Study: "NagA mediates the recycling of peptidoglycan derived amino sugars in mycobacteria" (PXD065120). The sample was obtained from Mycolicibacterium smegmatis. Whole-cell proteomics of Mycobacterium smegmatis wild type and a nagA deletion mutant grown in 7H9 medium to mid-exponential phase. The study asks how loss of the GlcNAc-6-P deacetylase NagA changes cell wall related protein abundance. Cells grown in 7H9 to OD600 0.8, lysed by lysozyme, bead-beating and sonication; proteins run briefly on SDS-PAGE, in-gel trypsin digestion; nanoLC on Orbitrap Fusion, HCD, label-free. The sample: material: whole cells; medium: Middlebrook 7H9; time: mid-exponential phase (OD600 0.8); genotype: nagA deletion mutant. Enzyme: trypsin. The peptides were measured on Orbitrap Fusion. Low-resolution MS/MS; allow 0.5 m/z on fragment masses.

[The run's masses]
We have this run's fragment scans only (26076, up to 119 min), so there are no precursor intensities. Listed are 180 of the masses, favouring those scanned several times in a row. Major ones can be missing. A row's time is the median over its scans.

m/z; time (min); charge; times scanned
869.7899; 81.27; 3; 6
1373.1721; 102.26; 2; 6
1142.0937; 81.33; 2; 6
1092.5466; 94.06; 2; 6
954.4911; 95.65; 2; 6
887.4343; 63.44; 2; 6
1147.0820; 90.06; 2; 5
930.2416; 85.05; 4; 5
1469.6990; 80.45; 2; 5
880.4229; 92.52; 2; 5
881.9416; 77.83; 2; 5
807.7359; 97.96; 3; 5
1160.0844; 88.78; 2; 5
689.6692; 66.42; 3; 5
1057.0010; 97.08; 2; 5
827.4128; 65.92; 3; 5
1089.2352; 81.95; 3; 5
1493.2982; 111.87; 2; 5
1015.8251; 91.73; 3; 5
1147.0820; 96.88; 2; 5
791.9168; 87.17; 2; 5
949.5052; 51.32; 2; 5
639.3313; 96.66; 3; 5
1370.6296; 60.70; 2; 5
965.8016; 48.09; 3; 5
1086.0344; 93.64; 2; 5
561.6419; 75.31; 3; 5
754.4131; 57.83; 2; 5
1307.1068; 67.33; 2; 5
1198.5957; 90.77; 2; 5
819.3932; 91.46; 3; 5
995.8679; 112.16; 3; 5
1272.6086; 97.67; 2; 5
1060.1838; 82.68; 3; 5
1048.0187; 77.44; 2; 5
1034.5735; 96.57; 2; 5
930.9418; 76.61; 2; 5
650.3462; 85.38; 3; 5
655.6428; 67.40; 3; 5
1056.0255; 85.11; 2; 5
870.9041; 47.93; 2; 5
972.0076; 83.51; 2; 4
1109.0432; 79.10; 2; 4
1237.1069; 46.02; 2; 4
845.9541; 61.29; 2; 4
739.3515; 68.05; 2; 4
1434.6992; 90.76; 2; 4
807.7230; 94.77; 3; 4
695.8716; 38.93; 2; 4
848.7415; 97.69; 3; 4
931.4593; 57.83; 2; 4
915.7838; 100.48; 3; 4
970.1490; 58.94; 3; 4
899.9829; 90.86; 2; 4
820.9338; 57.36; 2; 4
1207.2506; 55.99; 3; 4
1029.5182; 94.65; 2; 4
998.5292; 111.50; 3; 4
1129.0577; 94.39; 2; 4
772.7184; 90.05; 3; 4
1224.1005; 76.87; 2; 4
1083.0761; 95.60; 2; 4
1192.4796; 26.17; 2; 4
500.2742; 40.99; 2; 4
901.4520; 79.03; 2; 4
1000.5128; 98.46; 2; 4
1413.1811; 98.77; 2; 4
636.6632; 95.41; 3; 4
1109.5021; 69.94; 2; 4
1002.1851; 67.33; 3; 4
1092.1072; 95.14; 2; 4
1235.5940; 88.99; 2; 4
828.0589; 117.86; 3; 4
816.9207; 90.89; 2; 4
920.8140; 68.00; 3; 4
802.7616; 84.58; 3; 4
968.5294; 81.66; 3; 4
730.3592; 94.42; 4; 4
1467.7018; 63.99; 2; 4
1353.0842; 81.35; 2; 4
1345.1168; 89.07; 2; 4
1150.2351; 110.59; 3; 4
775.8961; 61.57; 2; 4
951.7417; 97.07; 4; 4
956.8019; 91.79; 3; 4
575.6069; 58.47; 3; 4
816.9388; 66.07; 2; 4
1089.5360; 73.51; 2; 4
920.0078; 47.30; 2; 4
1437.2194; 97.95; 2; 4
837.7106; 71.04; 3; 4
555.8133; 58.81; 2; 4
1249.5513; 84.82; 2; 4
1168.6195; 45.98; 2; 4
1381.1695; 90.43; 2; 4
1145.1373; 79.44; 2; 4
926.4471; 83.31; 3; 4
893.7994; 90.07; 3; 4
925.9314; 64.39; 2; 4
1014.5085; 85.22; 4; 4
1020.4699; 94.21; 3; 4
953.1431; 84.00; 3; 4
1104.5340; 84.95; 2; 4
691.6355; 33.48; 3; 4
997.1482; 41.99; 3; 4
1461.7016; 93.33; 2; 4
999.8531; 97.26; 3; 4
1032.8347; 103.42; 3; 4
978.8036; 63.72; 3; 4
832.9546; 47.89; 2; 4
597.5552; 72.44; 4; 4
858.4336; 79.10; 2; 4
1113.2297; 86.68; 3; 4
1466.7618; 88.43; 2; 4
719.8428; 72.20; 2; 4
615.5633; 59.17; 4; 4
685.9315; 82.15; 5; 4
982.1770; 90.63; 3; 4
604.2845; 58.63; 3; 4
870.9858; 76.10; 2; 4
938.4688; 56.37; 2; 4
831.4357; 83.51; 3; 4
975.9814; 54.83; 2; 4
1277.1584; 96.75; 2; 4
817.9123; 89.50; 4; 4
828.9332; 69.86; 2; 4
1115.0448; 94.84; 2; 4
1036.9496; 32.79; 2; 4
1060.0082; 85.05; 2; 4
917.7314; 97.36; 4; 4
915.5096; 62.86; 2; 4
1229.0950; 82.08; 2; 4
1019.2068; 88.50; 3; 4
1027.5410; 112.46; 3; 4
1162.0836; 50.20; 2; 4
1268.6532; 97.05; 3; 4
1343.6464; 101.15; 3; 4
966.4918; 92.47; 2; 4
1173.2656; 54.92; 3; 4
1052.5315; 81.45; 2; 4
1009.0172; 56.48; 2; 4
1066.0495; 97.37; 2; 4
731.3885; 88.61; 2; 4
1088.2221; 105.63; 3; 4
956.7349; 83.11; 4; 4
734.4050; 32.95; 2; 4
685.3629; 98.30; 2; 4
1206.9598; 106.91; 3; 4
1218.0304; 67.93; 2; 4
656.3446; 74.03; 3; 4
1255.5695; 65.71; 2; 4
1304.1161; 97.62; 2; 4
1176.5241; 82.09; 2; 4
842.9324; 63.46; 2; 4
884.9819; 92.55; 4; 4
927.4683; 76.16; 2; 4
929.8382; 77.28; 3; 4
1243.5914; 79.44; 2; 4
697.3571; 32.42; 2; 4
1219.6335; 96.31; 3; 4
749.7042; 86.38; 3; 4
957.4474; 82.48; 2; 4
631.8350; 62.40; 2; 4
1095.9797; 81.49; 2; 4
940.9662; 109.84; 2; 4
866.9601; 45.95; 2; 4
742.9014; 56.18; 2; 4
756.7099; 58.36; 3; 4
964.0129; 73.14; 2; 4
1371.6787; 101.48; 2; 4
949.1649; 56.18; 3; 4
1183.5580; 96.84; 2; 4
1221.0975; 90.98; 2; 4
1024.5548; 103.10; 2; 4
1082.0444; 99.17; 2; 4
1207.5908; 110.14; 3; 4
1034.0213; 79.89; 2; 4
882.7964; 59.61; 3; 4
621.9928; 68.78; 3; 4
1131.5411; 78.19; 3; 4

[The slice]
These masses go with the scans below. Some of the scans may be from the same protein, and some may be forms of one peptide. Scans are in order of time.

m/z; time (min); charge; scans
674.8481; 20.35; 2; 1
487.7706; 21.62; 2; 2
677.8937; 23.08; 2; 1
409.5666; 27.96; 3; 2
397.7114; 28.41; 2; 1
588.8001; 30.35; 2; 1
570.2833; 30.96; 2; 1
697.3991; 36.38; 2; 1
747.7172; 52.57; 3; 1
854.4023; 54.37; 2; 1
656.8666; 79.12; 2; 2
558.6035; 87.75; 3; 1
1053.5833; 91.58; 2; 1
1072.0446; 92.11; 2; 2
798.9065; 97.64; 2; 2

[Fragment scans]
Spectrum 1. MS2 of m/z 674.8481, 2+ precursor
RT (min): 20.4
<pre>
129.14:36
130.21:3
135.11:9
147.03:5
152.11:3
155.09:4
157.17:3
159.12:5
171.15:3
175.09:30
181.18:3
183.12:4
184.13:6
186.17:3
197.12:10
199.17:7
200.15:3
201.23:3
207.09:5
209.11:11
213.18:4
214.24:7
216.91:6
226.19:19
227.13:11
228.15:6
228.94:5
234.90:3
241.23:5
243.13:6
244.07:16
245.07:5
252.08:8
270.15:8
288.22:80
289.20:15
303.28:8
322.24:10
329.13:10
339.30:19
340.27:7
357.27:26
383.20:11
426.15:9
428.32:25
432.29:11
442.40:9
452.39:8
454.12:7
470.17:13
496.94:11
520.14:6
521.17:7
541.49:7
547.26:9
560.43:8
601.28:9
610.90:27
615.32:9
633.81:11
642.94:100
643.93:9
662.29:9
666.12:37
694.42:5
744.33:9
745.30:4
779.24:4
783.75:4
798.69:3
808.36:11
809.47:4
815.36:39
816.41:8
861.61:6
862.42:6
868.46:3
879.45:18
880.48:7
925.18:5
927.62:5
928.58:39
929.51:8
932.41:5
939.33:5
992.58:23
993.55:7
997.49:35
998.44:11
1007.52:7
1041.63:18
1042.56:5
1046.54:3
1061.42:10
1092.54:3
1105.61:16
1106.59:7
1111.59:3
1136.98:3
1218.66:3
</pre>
Best match: DKLLANM(ox)DEKR - firm
Protein: 3-oxoacyl-acyl-carrier protein reductase FabG4 (fabG4, I7G1P3)
Interpreted peaks: y1 at 175.09; y2 at 303.28; y3 at 432.29; y4 at 547.26; y5 at 694.42; y6 at 808.36; y7 at 879.45; y8 at 992.58; y8^2+ at 496.94; y9 at 1105.61; b2 at 244.07; b3 at 357.27; b5 at 541.49; b9 at 1046.54; y1-18 at 157.17; b2-18 at 226.19; b3-18 at 339.30; b4-18 at 452.39; a3 at 329.13; a4 at 442.40; prec-18^2+ at 666.12; y6 13C at 809.47; y7 13C at 880.48; y8 13C at 993.55; y9 13C at 1106.59

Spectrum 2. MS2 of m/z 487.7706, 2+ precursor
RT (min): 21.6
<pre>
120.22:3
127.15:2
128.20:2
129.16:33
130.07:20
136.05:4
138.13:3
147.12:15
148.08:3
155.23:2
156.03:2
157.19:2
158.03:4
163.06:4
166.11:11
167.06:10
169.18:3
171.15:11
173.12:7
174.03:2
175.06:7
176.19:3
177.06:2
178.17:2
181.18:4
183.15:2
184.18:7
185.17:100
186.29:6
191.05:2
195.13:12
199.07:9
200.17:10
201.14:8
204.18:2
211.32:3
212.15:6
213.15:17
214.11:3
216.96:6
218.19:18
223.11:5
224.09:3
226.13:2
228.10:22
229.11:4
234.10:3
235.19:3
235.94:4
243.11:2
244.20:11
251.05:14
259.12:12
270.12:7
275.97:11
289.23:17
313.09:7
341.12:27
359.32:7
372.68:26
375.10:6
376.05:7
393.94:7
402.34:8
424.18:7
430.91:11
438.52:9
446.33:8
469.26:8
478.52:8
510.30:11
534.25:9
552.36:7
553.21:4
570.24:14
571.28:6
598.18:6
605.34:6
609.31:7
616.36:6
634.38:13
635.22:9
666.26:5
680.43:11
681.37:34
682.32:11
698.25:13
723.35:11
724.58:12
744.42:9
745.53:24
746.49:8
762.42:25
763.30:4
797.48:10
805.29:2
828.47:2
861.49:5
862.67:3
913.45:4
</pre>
Best match: LVQM(ox)PTAAK - firm
Protein: Putative aminotransferase MSMEG_6286/MSMEI_6121 (MSMEG_6286, A0R5R7)
Interpreted peaks: y1 at 147.12; y2 at 218.19; y3 at 289.23; y5^2+ at 244.20; y6 at 634.38; y7 at 762.42; y8 at 861.49; b2 at 213.15; b3 at 341.12; b8 at 828.47; y1-18 at 129.16; y2-18 at 200.17; y5-18 at 469.26; y6-18 at 616.36; y7-18 at 744.42; b2-18 at 195.13; a2 at 185.17; y7 13C at 763.30; y8 13C at 862.67

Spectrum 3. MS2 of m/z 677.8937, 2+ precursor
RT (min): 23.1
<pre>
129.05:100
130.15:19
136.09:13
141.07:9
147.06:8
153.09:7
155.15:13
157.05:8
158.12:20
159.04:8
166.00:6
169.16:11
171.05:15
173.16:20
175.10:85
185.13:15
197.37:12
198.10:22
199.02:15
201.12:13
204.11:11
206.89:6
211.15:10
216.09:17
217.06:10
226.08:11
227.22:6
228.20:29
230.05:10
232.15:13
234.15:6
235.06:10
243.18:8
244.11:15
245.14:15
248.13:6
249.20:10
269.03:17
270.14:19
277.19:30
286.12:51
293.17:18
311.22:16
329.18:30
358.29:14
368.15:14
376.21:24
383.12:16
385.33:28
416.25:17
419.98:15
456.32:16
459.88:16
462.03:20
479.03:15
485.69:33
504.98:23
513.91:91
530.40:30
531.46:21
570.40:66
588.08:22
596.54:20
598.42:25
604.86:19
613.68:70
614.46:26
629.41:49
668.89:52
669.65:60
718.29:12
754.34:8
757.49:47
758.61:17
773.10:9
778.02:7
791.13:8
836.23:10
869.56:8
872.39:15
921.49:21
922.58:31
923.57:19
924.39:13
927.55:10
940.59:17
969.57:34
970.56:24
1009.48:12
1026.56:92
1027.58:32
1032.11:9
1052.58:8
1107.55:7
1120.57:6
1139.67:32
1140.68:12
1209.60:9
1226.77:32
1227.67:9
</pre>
Best match: KSIGPDKVNQLR - firm
Protein: Putative aminotransferase MSMEG_6286/MSMEI_6121 (MSMEG_6286, A0R5R7)
Interpreted peaks: y1 at 175.10; y3 at 416.25; y4 at 530.40; y5 at 629.41; y6 at 757.49; y7 at 872.39; y8 at 969.57; y8^2+ at 485.69; y9 at 1026.56; y9^2+ at 513.91; y10 at 1139.67; y10^2+ at 570.40; y11 at 1226.77; b2 at 216.09; b3 at 329.18; b6 at 598.42; y1-17 at 158.12; b2-18 at 198.10; b3-18 at 311.22; b4-18 at 368.15; b9-18 at 921.49; a4 at 358.29; prec-18^2+ at 668.89; y6 13C at 758.61; y8 13C at 970.56; y9 13C at 1027.58; y10 13C at 1140.68; y11 13C at 1227.67

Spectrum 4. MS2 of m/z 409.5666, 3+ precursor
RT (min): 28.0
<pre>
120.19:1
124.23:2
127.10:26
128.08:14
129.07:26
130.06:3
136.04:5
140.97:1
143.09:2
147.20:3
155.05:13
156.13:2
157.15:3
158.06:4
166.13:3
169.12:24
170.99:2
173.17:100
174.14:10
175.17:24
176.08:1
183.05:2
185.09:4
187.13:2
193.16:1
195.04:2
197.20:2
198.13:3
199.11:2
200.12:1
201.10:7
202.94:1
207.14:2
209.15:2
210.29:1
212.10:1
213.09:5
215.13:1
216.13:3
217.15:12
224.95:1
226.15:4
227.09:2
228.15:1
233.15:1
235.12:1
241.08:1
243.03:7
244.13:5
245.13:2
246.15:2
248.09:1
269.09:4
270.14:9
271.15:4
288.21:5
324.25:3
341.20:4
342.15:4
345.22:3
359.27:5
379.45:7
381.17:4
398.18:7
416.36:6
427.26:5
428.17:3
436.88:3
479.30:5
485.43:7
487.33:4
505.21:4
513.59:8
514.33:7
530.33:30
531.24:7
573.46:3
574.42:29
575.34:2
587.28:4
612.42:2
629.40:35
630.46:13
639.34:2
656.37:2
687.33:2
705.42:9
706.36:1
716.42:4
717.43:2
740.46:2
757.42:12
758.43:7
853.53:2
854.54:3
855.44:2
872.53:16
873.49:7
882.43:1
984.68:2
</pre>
Against scan 3, this peptide measures about 128.09 Da lighter. The peaks in common include that scan's y1, y3, y4, y5, y6, y7, y8^2+ and y9^2+. Shifted by that mass: scan 3's b3 to 201.10 (b2 here).
Best match: SIGPDKVNQLR - firm
Protein: Putative aminotransferase MSMEG_6286/MSMEI_6121 (MSMEG_6286, A0R5R7)
Interpreted peaks: y1 at 175.17; y2 at 288.21; y3 at 416.36; y4 at 530.33; y5 at 629.40; y6 at 757.42; y6^2+ at 379.45; y7 at 872.53; y7^2+ at 436.88; y8^2+ at 485.43; y9^2+ at 513.59; b2 at 201.10; y1-18 at 157.15; y2-18 at 270.14; y7-18 at 854.54; a2 at 173.17; y4 13C at 531.24; y5 13C at 630.46; y6 13C at 758.43; y7 13C at 873.49

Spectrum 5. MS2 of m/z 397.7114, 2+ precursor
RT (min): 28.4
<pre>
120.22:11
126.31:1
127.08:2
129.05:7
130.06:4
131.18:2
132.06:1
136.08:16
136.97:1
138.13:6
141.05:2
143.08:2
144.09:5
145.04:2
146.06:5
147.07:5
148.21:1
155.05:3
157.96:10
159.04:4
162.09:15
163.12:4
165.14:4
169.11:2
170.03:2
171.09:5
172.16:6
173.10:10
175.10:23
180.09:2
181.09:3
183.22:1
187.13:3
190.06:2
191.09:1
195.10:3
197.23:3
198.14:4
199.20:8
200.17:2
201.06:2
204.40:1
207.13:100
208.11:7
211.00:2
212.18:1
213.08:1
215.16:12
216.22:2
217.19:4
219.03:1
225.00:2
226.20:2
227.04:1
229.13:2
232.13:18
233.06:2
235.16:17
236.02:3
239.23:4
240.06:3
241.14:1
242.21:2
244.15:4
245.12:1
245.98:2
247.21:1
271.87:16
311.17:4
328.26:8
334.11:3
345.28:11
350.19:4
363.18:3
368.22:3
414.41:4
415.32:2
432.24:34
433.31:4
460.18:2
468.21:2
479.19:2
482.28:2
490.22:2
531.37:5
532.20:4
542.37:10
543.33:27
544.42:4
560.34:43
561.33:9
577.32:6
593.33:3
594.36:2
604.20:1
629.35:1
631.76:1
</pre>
Best match: SFQSLGR - firm
Protein: Putative aminotransferase MSMEG_6286/MSMEI_6121 (MSMEG_6286, A0R5R7)
Interpreted peaks: y1 at 175.10; y2 at 232.13; y3 at 345.28; y4 at 432.24; y5 at 560.34; b2 at 235.16; b3 at 363.18; y2-17 at 215.16; y5-18 at 542.37; y5-17 at 543.33; y5-18^2+ at 271.87; a2 at 207.13; imm(F) at 120.22; y4 13C at 433.31; y5-17 13C at 544.42; y5 13C at 561.33

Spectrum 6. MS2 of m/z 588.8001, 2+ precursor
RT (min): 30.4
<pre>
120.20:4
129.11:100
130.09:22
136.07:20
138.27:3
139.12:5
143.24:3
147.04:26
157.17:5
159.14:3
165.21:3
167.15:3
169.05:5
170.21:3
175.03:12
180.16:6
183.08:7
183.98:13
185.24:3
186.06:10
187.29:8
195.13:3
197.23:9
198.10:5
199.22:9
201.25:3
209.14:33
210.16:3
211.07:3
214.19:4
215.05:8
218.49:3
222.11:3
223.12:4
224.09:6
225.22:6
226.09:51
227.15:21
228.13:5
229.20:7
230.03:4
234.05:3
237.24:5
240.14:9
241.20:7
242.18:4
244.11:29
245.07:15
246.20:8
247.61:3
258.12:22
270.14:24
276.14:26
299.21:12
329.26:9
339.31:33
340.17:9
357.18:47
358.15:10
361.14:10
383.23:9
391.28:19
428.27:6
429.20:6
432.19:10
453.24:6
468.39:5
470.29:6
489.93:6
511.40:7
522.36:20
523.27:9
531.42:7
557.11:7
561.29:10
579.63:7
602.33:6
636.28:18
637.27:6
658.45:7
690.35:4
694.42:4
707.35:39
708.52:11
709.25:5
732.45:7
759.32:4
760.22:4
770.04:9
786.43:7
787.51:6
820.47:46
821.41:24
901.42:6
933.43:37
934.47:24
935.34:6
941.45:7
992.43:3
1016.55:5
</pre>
Against scan 1, this peptide measures about 172.10 Da lighter. Shared peaks include that scan's b2 and b3. Shifted by that mass: scan 1's y6 to 636.28 (y5 here), y7 to 707.35 (y6 here), y8 to 820.47 (y7 here), y9 to 933.43 (y8 here).
Best match: DKLLANMDEK - firm
Protein: 3-oxoacyl-acyl-carrier protein reductase FabG4 (fabG4, I7G1P3)
Interpreted peaks: y1 at 147.04; y2 at 276.14; y3 at 391.28; y5 at 636.28; y6 at 707.35; y7 at 820.47; y8 at 933.43; b2 at 244.11; b3 at 357.18; b4 at 470.29; b7 at 786.43; b8 at 901.42; y1-18 at 129.11; y2-18 at 258.12; y6-17 at 690.35; b2-18 at 226.09; b3-18 at 339.31; b4-17 at 453.24; a3 at 329.26; y4 or y9-18^2+ at 522.36; b3 13C at 358.15; y6 13C at 708.52; y7 13C at 821.41; y8 13C at 934.47

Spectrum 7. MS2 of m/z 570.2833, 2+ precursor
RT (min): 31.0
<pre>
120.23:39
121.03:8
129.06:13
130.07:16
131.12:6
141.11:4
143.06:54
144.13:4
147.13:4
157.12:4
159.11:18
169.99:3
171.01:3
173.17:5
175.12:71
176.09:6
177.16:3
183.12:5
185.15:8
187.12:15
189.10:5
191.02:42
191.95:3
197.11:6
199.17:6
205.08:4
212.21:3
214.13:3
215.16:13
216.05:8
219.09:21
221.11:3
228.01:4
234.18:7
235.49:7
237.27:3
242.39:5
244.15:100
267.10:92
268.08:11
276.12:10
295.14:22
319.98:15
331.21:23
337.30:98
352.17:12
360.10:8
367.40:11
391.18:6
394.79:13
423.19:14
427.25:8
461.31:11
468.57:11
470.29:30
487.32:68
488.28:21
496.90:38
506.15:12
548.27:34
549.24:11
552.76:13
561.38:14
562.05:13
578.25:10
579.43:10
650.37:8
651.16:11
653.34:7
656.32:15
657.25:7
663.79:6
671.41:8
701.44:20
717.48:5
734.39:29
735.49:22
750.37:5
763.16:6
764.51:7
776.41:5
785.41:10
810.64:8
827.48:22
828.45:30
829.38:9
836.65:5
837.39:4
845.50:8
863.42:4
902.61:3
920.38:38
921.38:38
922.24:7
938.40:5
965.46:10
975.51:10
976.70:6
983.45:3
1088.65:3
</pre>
Best match: FFGDADGVRR - firm
Protein: Putative aminotransferase MSMEG_6286/MSMEI_6121 (MSMEG_6286, A0R5R7)
Interpreted peaks: y1 at 175.12; y2 at 331.21; y4 at 487.32; y6^2+ at 337.30; y7^2+ at 394.79; y8 at 845.50; y8^2+ at 423.19; y9^2+ at 496.90; b2 at 295.14; b3 at 352.17; b6 at 653.34; b9 at 965.46; y1-18 at 157.12; y6-17 at 656.32; y8-18 at 827.48; y9-17 at 975.51; a2 at 267.10; prec-18^2+ at 561.38; y4 13C at 488.28; y6-17 13C at 657.25; y9-17 13C at 976.70

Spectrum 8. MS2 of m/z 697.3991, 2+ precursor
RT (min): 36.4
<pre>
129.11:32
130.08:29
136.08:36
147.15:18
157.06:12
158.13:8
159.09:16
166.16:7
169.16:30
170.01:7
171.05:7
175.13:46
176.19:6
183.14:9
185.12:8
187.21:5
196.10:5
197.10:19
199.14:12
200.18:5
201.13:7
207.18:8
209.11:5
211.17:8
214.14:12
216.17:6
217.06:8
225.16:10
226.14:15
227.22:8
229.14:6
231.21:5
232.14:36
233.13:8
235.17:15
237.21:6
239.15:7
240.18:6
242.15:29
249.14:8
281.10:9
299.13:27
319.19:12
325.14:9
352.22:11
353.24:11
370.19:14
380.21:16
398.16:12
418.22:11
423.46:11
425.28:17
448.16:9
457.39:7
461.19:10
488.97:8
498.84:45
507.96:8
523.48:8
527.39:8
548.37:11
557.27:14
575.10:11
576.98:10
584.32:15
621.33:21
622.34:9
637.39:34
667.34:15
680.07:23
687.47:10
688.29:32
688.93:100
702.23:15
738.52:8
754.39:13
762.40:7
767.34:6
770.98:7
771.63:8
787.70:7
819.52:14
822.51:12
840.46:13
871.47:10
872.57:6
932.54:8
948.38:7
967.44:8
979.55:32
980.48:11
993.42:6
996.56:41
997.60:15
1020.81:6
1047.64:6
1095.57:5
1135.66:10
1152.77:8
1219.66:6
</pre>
Best match: QLGVPQPETLRR - good
Protein: 3-oxoacyl-acyl-carrier protein reductase FabG4 (fabG4, I7G1P3)
Interpreted peaks: y1 at 175.13; y6 at 771.63; y8 at 996.56; y8^2+ at 498.84; y9 at 1095.57; y9^2+ at 548.37; y10 at 1152.77; y10^2+ at 576.98; b2 at 242.15; b3 at 299.13; b4 at 398.16; b11 at 1219.66; y1-18 at 157.06; y4-18 at 527.39; y6-17 at 754.39; y8-17 at 979.55; y10-17 at 1135.66; b2-17 at 225.16; b3-18 at 281.10; b4-18 at 380.21; b9-18 at 932.54; a2 at 214.14; a4 at 370.19; prec-18^2+ at 688.29; y8-17 13C at 980.48; y8 13C at 997.60

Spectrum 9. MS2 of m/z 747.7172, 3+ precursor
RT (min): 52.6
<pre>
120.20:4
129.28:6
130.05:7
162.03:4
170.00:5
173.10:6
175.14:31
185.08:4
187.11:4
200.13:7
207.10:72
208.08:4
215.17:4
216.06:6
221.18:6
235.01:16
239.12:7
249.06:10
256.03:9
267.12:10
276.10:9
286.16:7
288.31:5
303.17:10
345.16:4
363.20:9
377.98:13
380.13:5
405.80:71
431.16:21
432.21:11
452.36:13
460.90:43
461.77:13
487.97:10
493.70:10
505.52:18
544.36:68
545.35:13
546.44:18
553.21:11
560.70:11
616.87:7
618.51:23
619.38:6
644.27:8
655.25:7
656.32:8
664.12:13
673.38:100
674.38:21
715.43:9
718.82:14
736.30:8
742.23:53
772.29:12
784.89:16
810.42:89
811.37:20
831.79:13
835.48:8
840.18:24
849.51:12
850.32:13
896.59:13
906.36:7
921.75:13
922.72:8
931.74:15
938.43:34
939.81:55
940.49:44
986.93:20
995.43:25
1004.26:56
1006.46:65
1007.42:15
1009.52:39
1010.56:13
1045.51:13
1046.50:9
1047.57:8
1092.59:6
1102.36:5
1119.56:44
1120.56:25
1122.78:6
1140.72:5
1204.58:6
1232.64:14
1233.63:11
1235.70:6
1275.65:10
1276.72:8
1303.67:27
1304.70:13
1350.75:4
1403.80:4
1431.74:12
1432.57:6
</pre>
Compared with scan 5, the neutral mass is about 1446.72 Da heavier. Shared peaks include that scan's b2, b3 and y1.
Best match: SFQSLGRDDLLAQHELQQR - firm
Protein: Putative aminotransferase MSMEG_6286/MSMEI_6121 (MSMEG_6286, A0R5R7)
Interpreted peaks: y1 at 175.14; y2 at 303.17; y3 at 431.16; y3^2+ at 216.06; y4 at 544.36; y5 at 673.38; y6 at 810.42; y6^2+ at 405.80; y7 at 938.43; y8 at 1009.52; y8^2+ at 505.52; y10 at 1235.70; y10^2+ at 618.51; y11 at 1350.75; y14^2+ at 840.18; y15^2+ at 896.59; y16^2+ at 939.81; y17^2+ at 1004.26; y18^3+ at 718.82; b2 at 235.01; b3 at 363.20; b9 at 1006.46; b10 at 1119.56; b11 at 1232.64; b11^2+ at 616.87; b12 at 1303.67; b13 at 1431.74; b14^2+ at 784.89; b15^2+ at 849.51; y2-17 at 286.16; y5-17 at 656.32; b3-18 at 345.16; a2 at 207.10; imm(F) at 120.20; y4 13C at 545.35; y5 13C at 674.38; b9 13C at 1007.42; y8 13C at 1010.56; b10 13C at 1120.56; b11 13C at 1233.63; b12 13C at 1304.70; b13 13C at 1432.57

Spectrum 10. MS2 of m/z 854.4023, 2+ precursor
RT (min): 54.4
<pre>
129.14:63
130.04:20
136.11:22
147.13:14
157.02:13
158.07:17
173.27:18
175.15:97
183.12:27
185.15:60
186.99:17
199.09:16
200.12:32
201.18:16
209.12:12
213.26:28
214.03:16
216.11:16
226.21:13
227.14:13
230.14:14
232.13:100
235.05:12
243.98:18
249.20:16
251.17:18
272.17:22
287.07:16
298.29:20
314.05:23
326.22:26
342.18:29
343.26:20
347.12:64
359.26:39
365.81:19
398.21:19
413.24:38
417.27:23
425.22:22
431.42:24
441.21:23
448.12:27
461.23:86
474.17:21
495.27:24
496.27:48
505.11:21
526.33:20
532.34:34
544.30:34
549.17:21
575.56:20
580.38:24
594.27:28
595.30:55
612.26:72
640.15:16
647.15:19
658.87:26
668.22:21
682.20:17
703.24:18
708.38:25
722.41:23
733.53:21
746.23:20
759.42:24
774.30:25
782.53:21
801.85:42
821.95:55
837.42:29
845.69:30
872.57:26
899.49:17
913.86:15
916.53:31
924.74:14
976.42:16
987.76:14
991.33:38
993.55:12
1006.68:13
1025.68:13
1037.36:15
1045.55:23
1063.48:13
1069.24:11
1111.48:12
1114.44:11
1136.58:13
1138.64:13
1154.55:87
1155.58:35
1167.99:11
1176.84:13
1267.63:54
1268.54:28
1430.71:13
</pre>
Best match: VGFHLYNTEDDLER - firm
Protein: Aminotransferase class V (MSMEI_0952, I7FXD8)
Interpreted peaks: y1 at 175.15; y3 at 417.27; y4 at 532.34; y8 at 991.33; y8^2+ at 496.27; y9 at 1154.55; y10 at 1267.63; b4 at 441.21; a2 at 129.14; a4 at 413.24; a5 at 526.33; prec-18^2+ at 845.69; imm(Y) at 136.11; y9 13C at 1155.58; y10 13C at 1268.54

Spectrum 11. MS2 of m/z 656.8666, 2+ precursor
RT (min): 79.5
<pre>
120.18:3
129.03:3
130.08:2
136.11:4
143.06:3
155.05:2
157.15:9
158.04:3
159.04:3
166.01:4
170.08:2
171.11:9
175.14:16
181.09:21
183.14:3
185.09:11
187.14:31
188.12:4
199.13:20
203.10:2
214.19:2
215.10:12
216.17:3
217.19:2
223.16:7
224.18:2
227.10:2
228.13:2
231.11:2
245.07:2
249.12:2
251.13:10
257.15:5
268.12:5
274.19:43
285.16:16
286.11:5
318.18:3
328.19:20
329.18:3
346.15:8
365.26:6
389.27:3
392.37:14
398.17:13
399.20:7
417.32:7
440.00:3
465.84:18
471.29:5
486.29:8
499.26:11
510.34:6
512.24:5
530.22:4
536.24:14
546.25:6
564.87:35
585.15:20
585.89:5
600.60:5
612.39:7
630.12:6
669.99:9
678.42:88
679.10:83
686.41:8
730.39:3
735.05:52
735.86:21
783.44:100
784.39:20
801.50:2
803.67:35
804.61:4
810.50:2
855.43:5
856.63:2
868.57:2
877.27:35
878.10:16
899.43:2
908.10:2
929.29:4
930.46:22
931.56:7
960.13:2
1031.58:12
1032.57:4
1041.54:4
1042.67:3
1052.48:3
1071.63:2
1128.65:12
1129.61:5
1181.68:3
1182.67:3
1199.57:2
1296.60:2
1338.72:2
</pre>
Best match: IAPTFPSLPDVR - firm
Protein: Putative aminotransferase MSMEG_6286/MSMEI_6121 (MSMEG_6286, A0R5R7)
Interpreted peaks: y1 at 175.14; y2 at 274.19; y3 at 389.27; y4 at 486.29; y7 at 783.44; y7^2+ at 392.37; y8 at 930.46; y8^2+ at 465.84; y9 at 1031.58; y10 at 1128.65; y10^2+ at 564.87; b2 at 185.09; b5 at 530.22; y2-17 at 257.15; y11-18 at 1181.68; y11-17 at 1182.67; b4-18 at 365.26; b5-18 at 512.24; a2 or y1-18 at 157.15; imm(F) at 120.18; y7 13C at 784.39; y8 13C at 931.56; y9 13C at 1032.57; y10 13C at 1129.61

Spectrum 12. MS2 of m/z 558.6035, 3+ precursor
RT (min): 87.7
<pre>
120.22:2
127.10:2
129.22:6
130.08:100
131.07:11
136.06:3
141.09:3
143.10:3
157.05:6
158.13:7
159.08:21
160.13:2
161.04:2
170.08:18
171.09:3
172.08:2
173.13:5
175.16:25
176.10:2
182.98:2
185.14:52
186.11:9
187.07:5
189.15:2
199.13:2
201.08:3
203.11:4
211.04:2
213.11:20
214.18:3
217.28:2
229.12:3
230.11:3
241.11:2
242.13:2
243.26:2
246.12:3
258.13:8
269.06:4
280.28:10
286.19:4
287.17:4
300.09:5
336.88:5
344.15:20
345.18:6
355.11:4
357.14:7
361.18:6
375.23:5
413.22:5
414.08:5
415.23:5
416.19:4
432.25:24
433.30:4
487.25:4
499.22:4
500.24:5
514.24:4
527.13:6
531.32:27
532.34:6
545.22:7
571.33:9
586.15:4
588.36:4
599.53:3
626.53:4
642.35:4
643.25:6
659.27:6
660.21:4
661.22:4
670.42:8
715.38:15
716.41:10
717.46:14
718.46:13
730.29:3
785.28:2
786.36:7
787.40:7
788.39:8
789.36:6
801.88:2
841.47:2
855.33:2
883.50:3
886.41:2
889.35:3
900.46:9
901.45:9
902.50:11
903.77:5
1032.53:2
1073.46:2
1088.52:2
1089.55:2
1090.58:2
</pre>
Best match: PSDSVLSEEAADNLAR - tentative
Interpreted peaks: y1 at 175.16; y2 at 246.12; y5 at 588.36; y6 at 659.27; y7 at 730.29; b2 at 185.14; b3 at 300.09; y5-17 or a6 at 571.33

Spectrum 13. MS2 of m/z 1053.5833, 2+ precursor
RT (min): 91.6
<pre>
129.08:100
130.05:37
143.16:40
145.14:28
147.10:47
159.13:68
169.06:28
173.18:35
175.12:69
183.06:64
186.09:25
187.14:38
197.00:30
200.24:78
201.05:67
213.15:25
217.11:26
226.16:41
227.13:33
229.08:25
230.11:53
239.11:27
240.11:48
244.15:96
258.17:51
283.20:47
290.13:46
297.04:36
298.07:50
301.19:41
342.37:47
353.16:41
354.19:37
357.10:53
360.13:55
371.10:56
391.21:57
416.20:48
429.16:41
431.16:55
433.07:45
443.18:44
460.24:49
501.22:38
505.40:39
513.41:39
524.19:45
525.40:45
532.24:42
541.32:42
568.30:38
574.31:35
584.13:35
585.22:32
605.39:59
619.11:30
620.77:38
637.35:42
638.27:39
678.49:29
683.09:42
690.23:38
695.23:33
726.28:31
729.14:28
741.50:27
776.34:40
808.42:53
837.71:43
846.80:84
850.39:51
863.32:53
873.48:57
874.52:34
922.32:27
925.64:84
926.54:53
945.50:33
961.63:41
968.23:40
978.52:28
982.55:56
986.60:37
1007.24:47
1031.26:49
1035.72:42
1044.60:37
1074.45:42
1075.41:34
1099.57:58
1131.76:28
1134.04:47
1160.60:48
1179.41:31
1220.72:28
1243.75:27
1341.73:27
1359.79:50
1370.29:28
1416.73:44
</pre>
Best match: EKVDFAGPYLITGQSLLVR - good
Protein: Glutamate binding protein (MSMEG_2727, A0QVX3)
Interpreted peaks: y1 at 175.12; y8 at 873.48; y9 at 986.60; y10 at 1099.57; y12 at 1359.79; y13 at 1416.73; b2 at 258.17; b3 at 357.10; b5 at 619.11; b6 at 690.23; y12-18 at 1341.73; b2-18 at 240.11; a2 at 230.11; prec-18^2+ at 1044.60; y8 13C at 874.52

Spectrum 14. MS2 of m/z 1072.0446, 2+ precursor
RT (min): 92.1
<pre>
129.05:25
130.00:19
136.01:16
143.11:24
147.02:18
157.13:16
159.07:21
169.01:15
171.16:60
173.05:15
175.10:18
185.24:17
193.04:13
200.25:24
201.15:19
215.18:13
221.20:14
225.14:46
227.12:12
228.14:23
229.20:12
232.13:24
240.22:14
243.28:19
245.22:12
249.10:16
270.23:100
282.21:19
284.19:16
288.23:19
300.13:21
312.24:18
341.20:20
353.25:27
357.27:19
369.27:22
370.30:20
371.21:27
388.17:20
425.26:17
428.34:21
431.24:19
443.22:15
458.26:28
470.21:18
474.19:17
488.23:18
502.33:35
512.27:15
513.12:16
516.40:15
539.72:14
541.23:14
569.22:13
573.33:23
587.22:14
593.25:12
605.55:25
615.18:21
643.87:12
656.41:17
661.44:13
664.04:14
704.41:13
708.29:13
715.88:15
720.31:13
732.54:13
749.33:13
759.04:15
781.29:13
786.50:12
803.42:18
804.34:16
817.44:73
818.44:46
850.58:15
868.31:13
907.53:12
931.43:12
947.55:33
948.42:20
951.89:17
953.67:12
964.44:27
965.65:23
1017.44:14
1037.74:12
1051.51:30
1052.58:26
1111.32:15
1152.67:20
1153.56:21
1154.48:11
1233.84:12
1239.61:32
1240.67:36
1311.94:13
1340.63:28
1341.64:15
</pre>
Best match: VAVVTGEFTSTSFPFAAQAGR - firm
Protein: Aminotransferase class V (MSMEI_0952, I7FXD8)
Interpreted peaks: y1 at 175.10; y2 at 232.13; y4 at 431.24; y5 at 502.33; y6 at 573.33; y7 at 720.31; y8 at 817.44; y9 at 964.44; y10 at 1051.51; y11 at 1152.67; y12 at 1239.61; y13 at 1340.63; b2 at 171.16; b3 at 270.23; b4 at 369.27; b5 at 470.21; b7 at 656.41; b8 at 803.42; y1-18 at 157.13; a2 at 143.11; a4 at 341.20; y8 13C at 818.44; y13 13C at 1341.64

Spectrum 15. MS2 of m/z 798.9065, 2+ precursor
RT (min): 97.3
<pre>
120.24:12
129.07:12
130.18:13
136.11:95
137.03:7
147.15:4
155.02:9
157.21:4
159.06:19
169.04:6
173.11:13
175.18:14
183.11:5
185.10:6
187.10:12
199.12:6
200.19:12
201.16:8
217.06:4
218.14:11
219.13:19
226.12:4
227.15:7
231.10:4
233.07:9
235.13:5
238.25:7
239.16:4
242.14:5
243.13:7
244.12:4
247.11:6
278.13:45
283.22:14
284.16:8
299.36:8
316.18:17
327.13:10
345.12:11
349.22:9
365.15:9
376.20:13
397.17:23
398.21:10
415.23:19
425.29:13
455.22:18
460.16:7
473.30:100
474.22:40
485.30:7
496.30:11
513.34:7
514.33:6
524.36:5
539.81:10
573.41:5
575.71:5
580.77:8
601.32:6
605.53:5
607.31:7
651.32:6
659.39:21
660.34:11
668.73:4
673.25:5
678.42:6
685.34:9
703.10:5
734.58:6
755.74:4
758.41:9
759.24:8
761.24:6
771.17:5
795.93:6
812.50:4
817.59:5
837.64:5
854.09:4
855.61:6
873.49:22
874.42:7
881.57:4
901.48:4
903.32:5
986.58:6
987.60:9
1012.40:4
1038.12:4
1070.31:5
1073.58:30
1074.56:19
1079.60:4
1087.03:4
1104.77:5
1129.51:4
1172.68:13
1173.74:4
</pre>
Best match: GGYFVSLDVWPGTAK - firm
Protein: Putative aminotransferase MSMEG_6286/MSMEI_6121 (MSMEG_6286, A0R5R7)
Interpreted peaks: y1 at 147.15; y2 at 218.14; y4 at 376.20; y5 at 473.30; y6 at 659.39; y7 at 758.41; y8 at 873.49; y9 at 986.58; y10 at 1073.58; y11 at 1172.68; b3 at 278.13; b4 at 425.29; b5 at 524.36; y1-18 at 129.07; y1-17 at 130.18; y2-18 at 200.19; y5-18 at 455.22; a4 at 397.17; a5 at 496.30; imm(F) at 120.24; imm(Y) at 136.11; imm(W) at 159.06; y5 13C at 474.22; y6 13C at 660.34; y8 13C at 874.42; y10 13C at 1074.56; y11 13C at 1173.74

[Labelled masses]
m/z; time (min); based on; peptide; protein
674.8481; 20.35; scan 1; DKLLANM(ox)DEKR; fabG4
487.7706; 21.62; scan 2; LVQM(ox)PTAAK; MSMEG_6286
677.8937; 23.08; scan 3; KSIGPDKVNQLR; MSMEG_6286
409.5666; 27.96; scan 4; SIGPDKVNQLR; MSMEG_6286
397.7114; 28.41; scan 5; SFQSLGR; MSMEG_6286
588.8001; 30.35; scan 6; DKLLANMDEK; fabG4
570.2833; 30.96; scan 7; FFGDADGVRR; MSMEG_6286
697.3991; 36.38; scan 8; QLGVPQPETLRR; fabG4
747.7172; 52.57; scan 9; SFQSLGRDDLLAQHELQQR; MSMEG_6286
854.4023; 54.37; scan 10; VGFHLYNTEDDLER; Aminotransferase class V (I7FXD8)
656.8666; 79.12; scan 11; IAPTFPSLPDVR; MSMEG_6286
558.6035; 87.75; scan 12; PSDSVLSEEAADNLAR (only a guess); -
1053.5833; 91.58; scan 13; EKVDFAGPYLITGQSLLVR; Glutamate binding protein (A0QVX3)
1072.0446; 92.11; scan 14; VAVVTGEFTSTSFPFAAQAGR; Aminotransferase class V (I7FXD8)
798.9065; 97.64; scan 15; GGYFVSLDVWPGTAK; MSMEG_6286

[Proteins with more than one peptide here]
- Scans 1, 6 and 8: 3 peptides of 3-oxoacyl-acyl-carrier protein reductase FabG4 (fabG4, I7G1P3). These scans cover residues 21-32 and 297-307 of its 450 residues.
- Scans 2, 3, 4, 5, 7, 9, 11 and 15: 8 peptides of Putative aminotransferase MSMEG_6286/MSMEI_6121 (MSMEG_6286, A0R5R7). These scans cover residues 2-20, 205-213, 287-298, 302-311, 348-362 and 395-406 of its 428 residues.
- Scans 10 and 14: 2 peptides of Aminotransferase class V (MSMEI_0952, I7FXD8). These scans cover residues 95-115 and 324-337 of its 346 residues.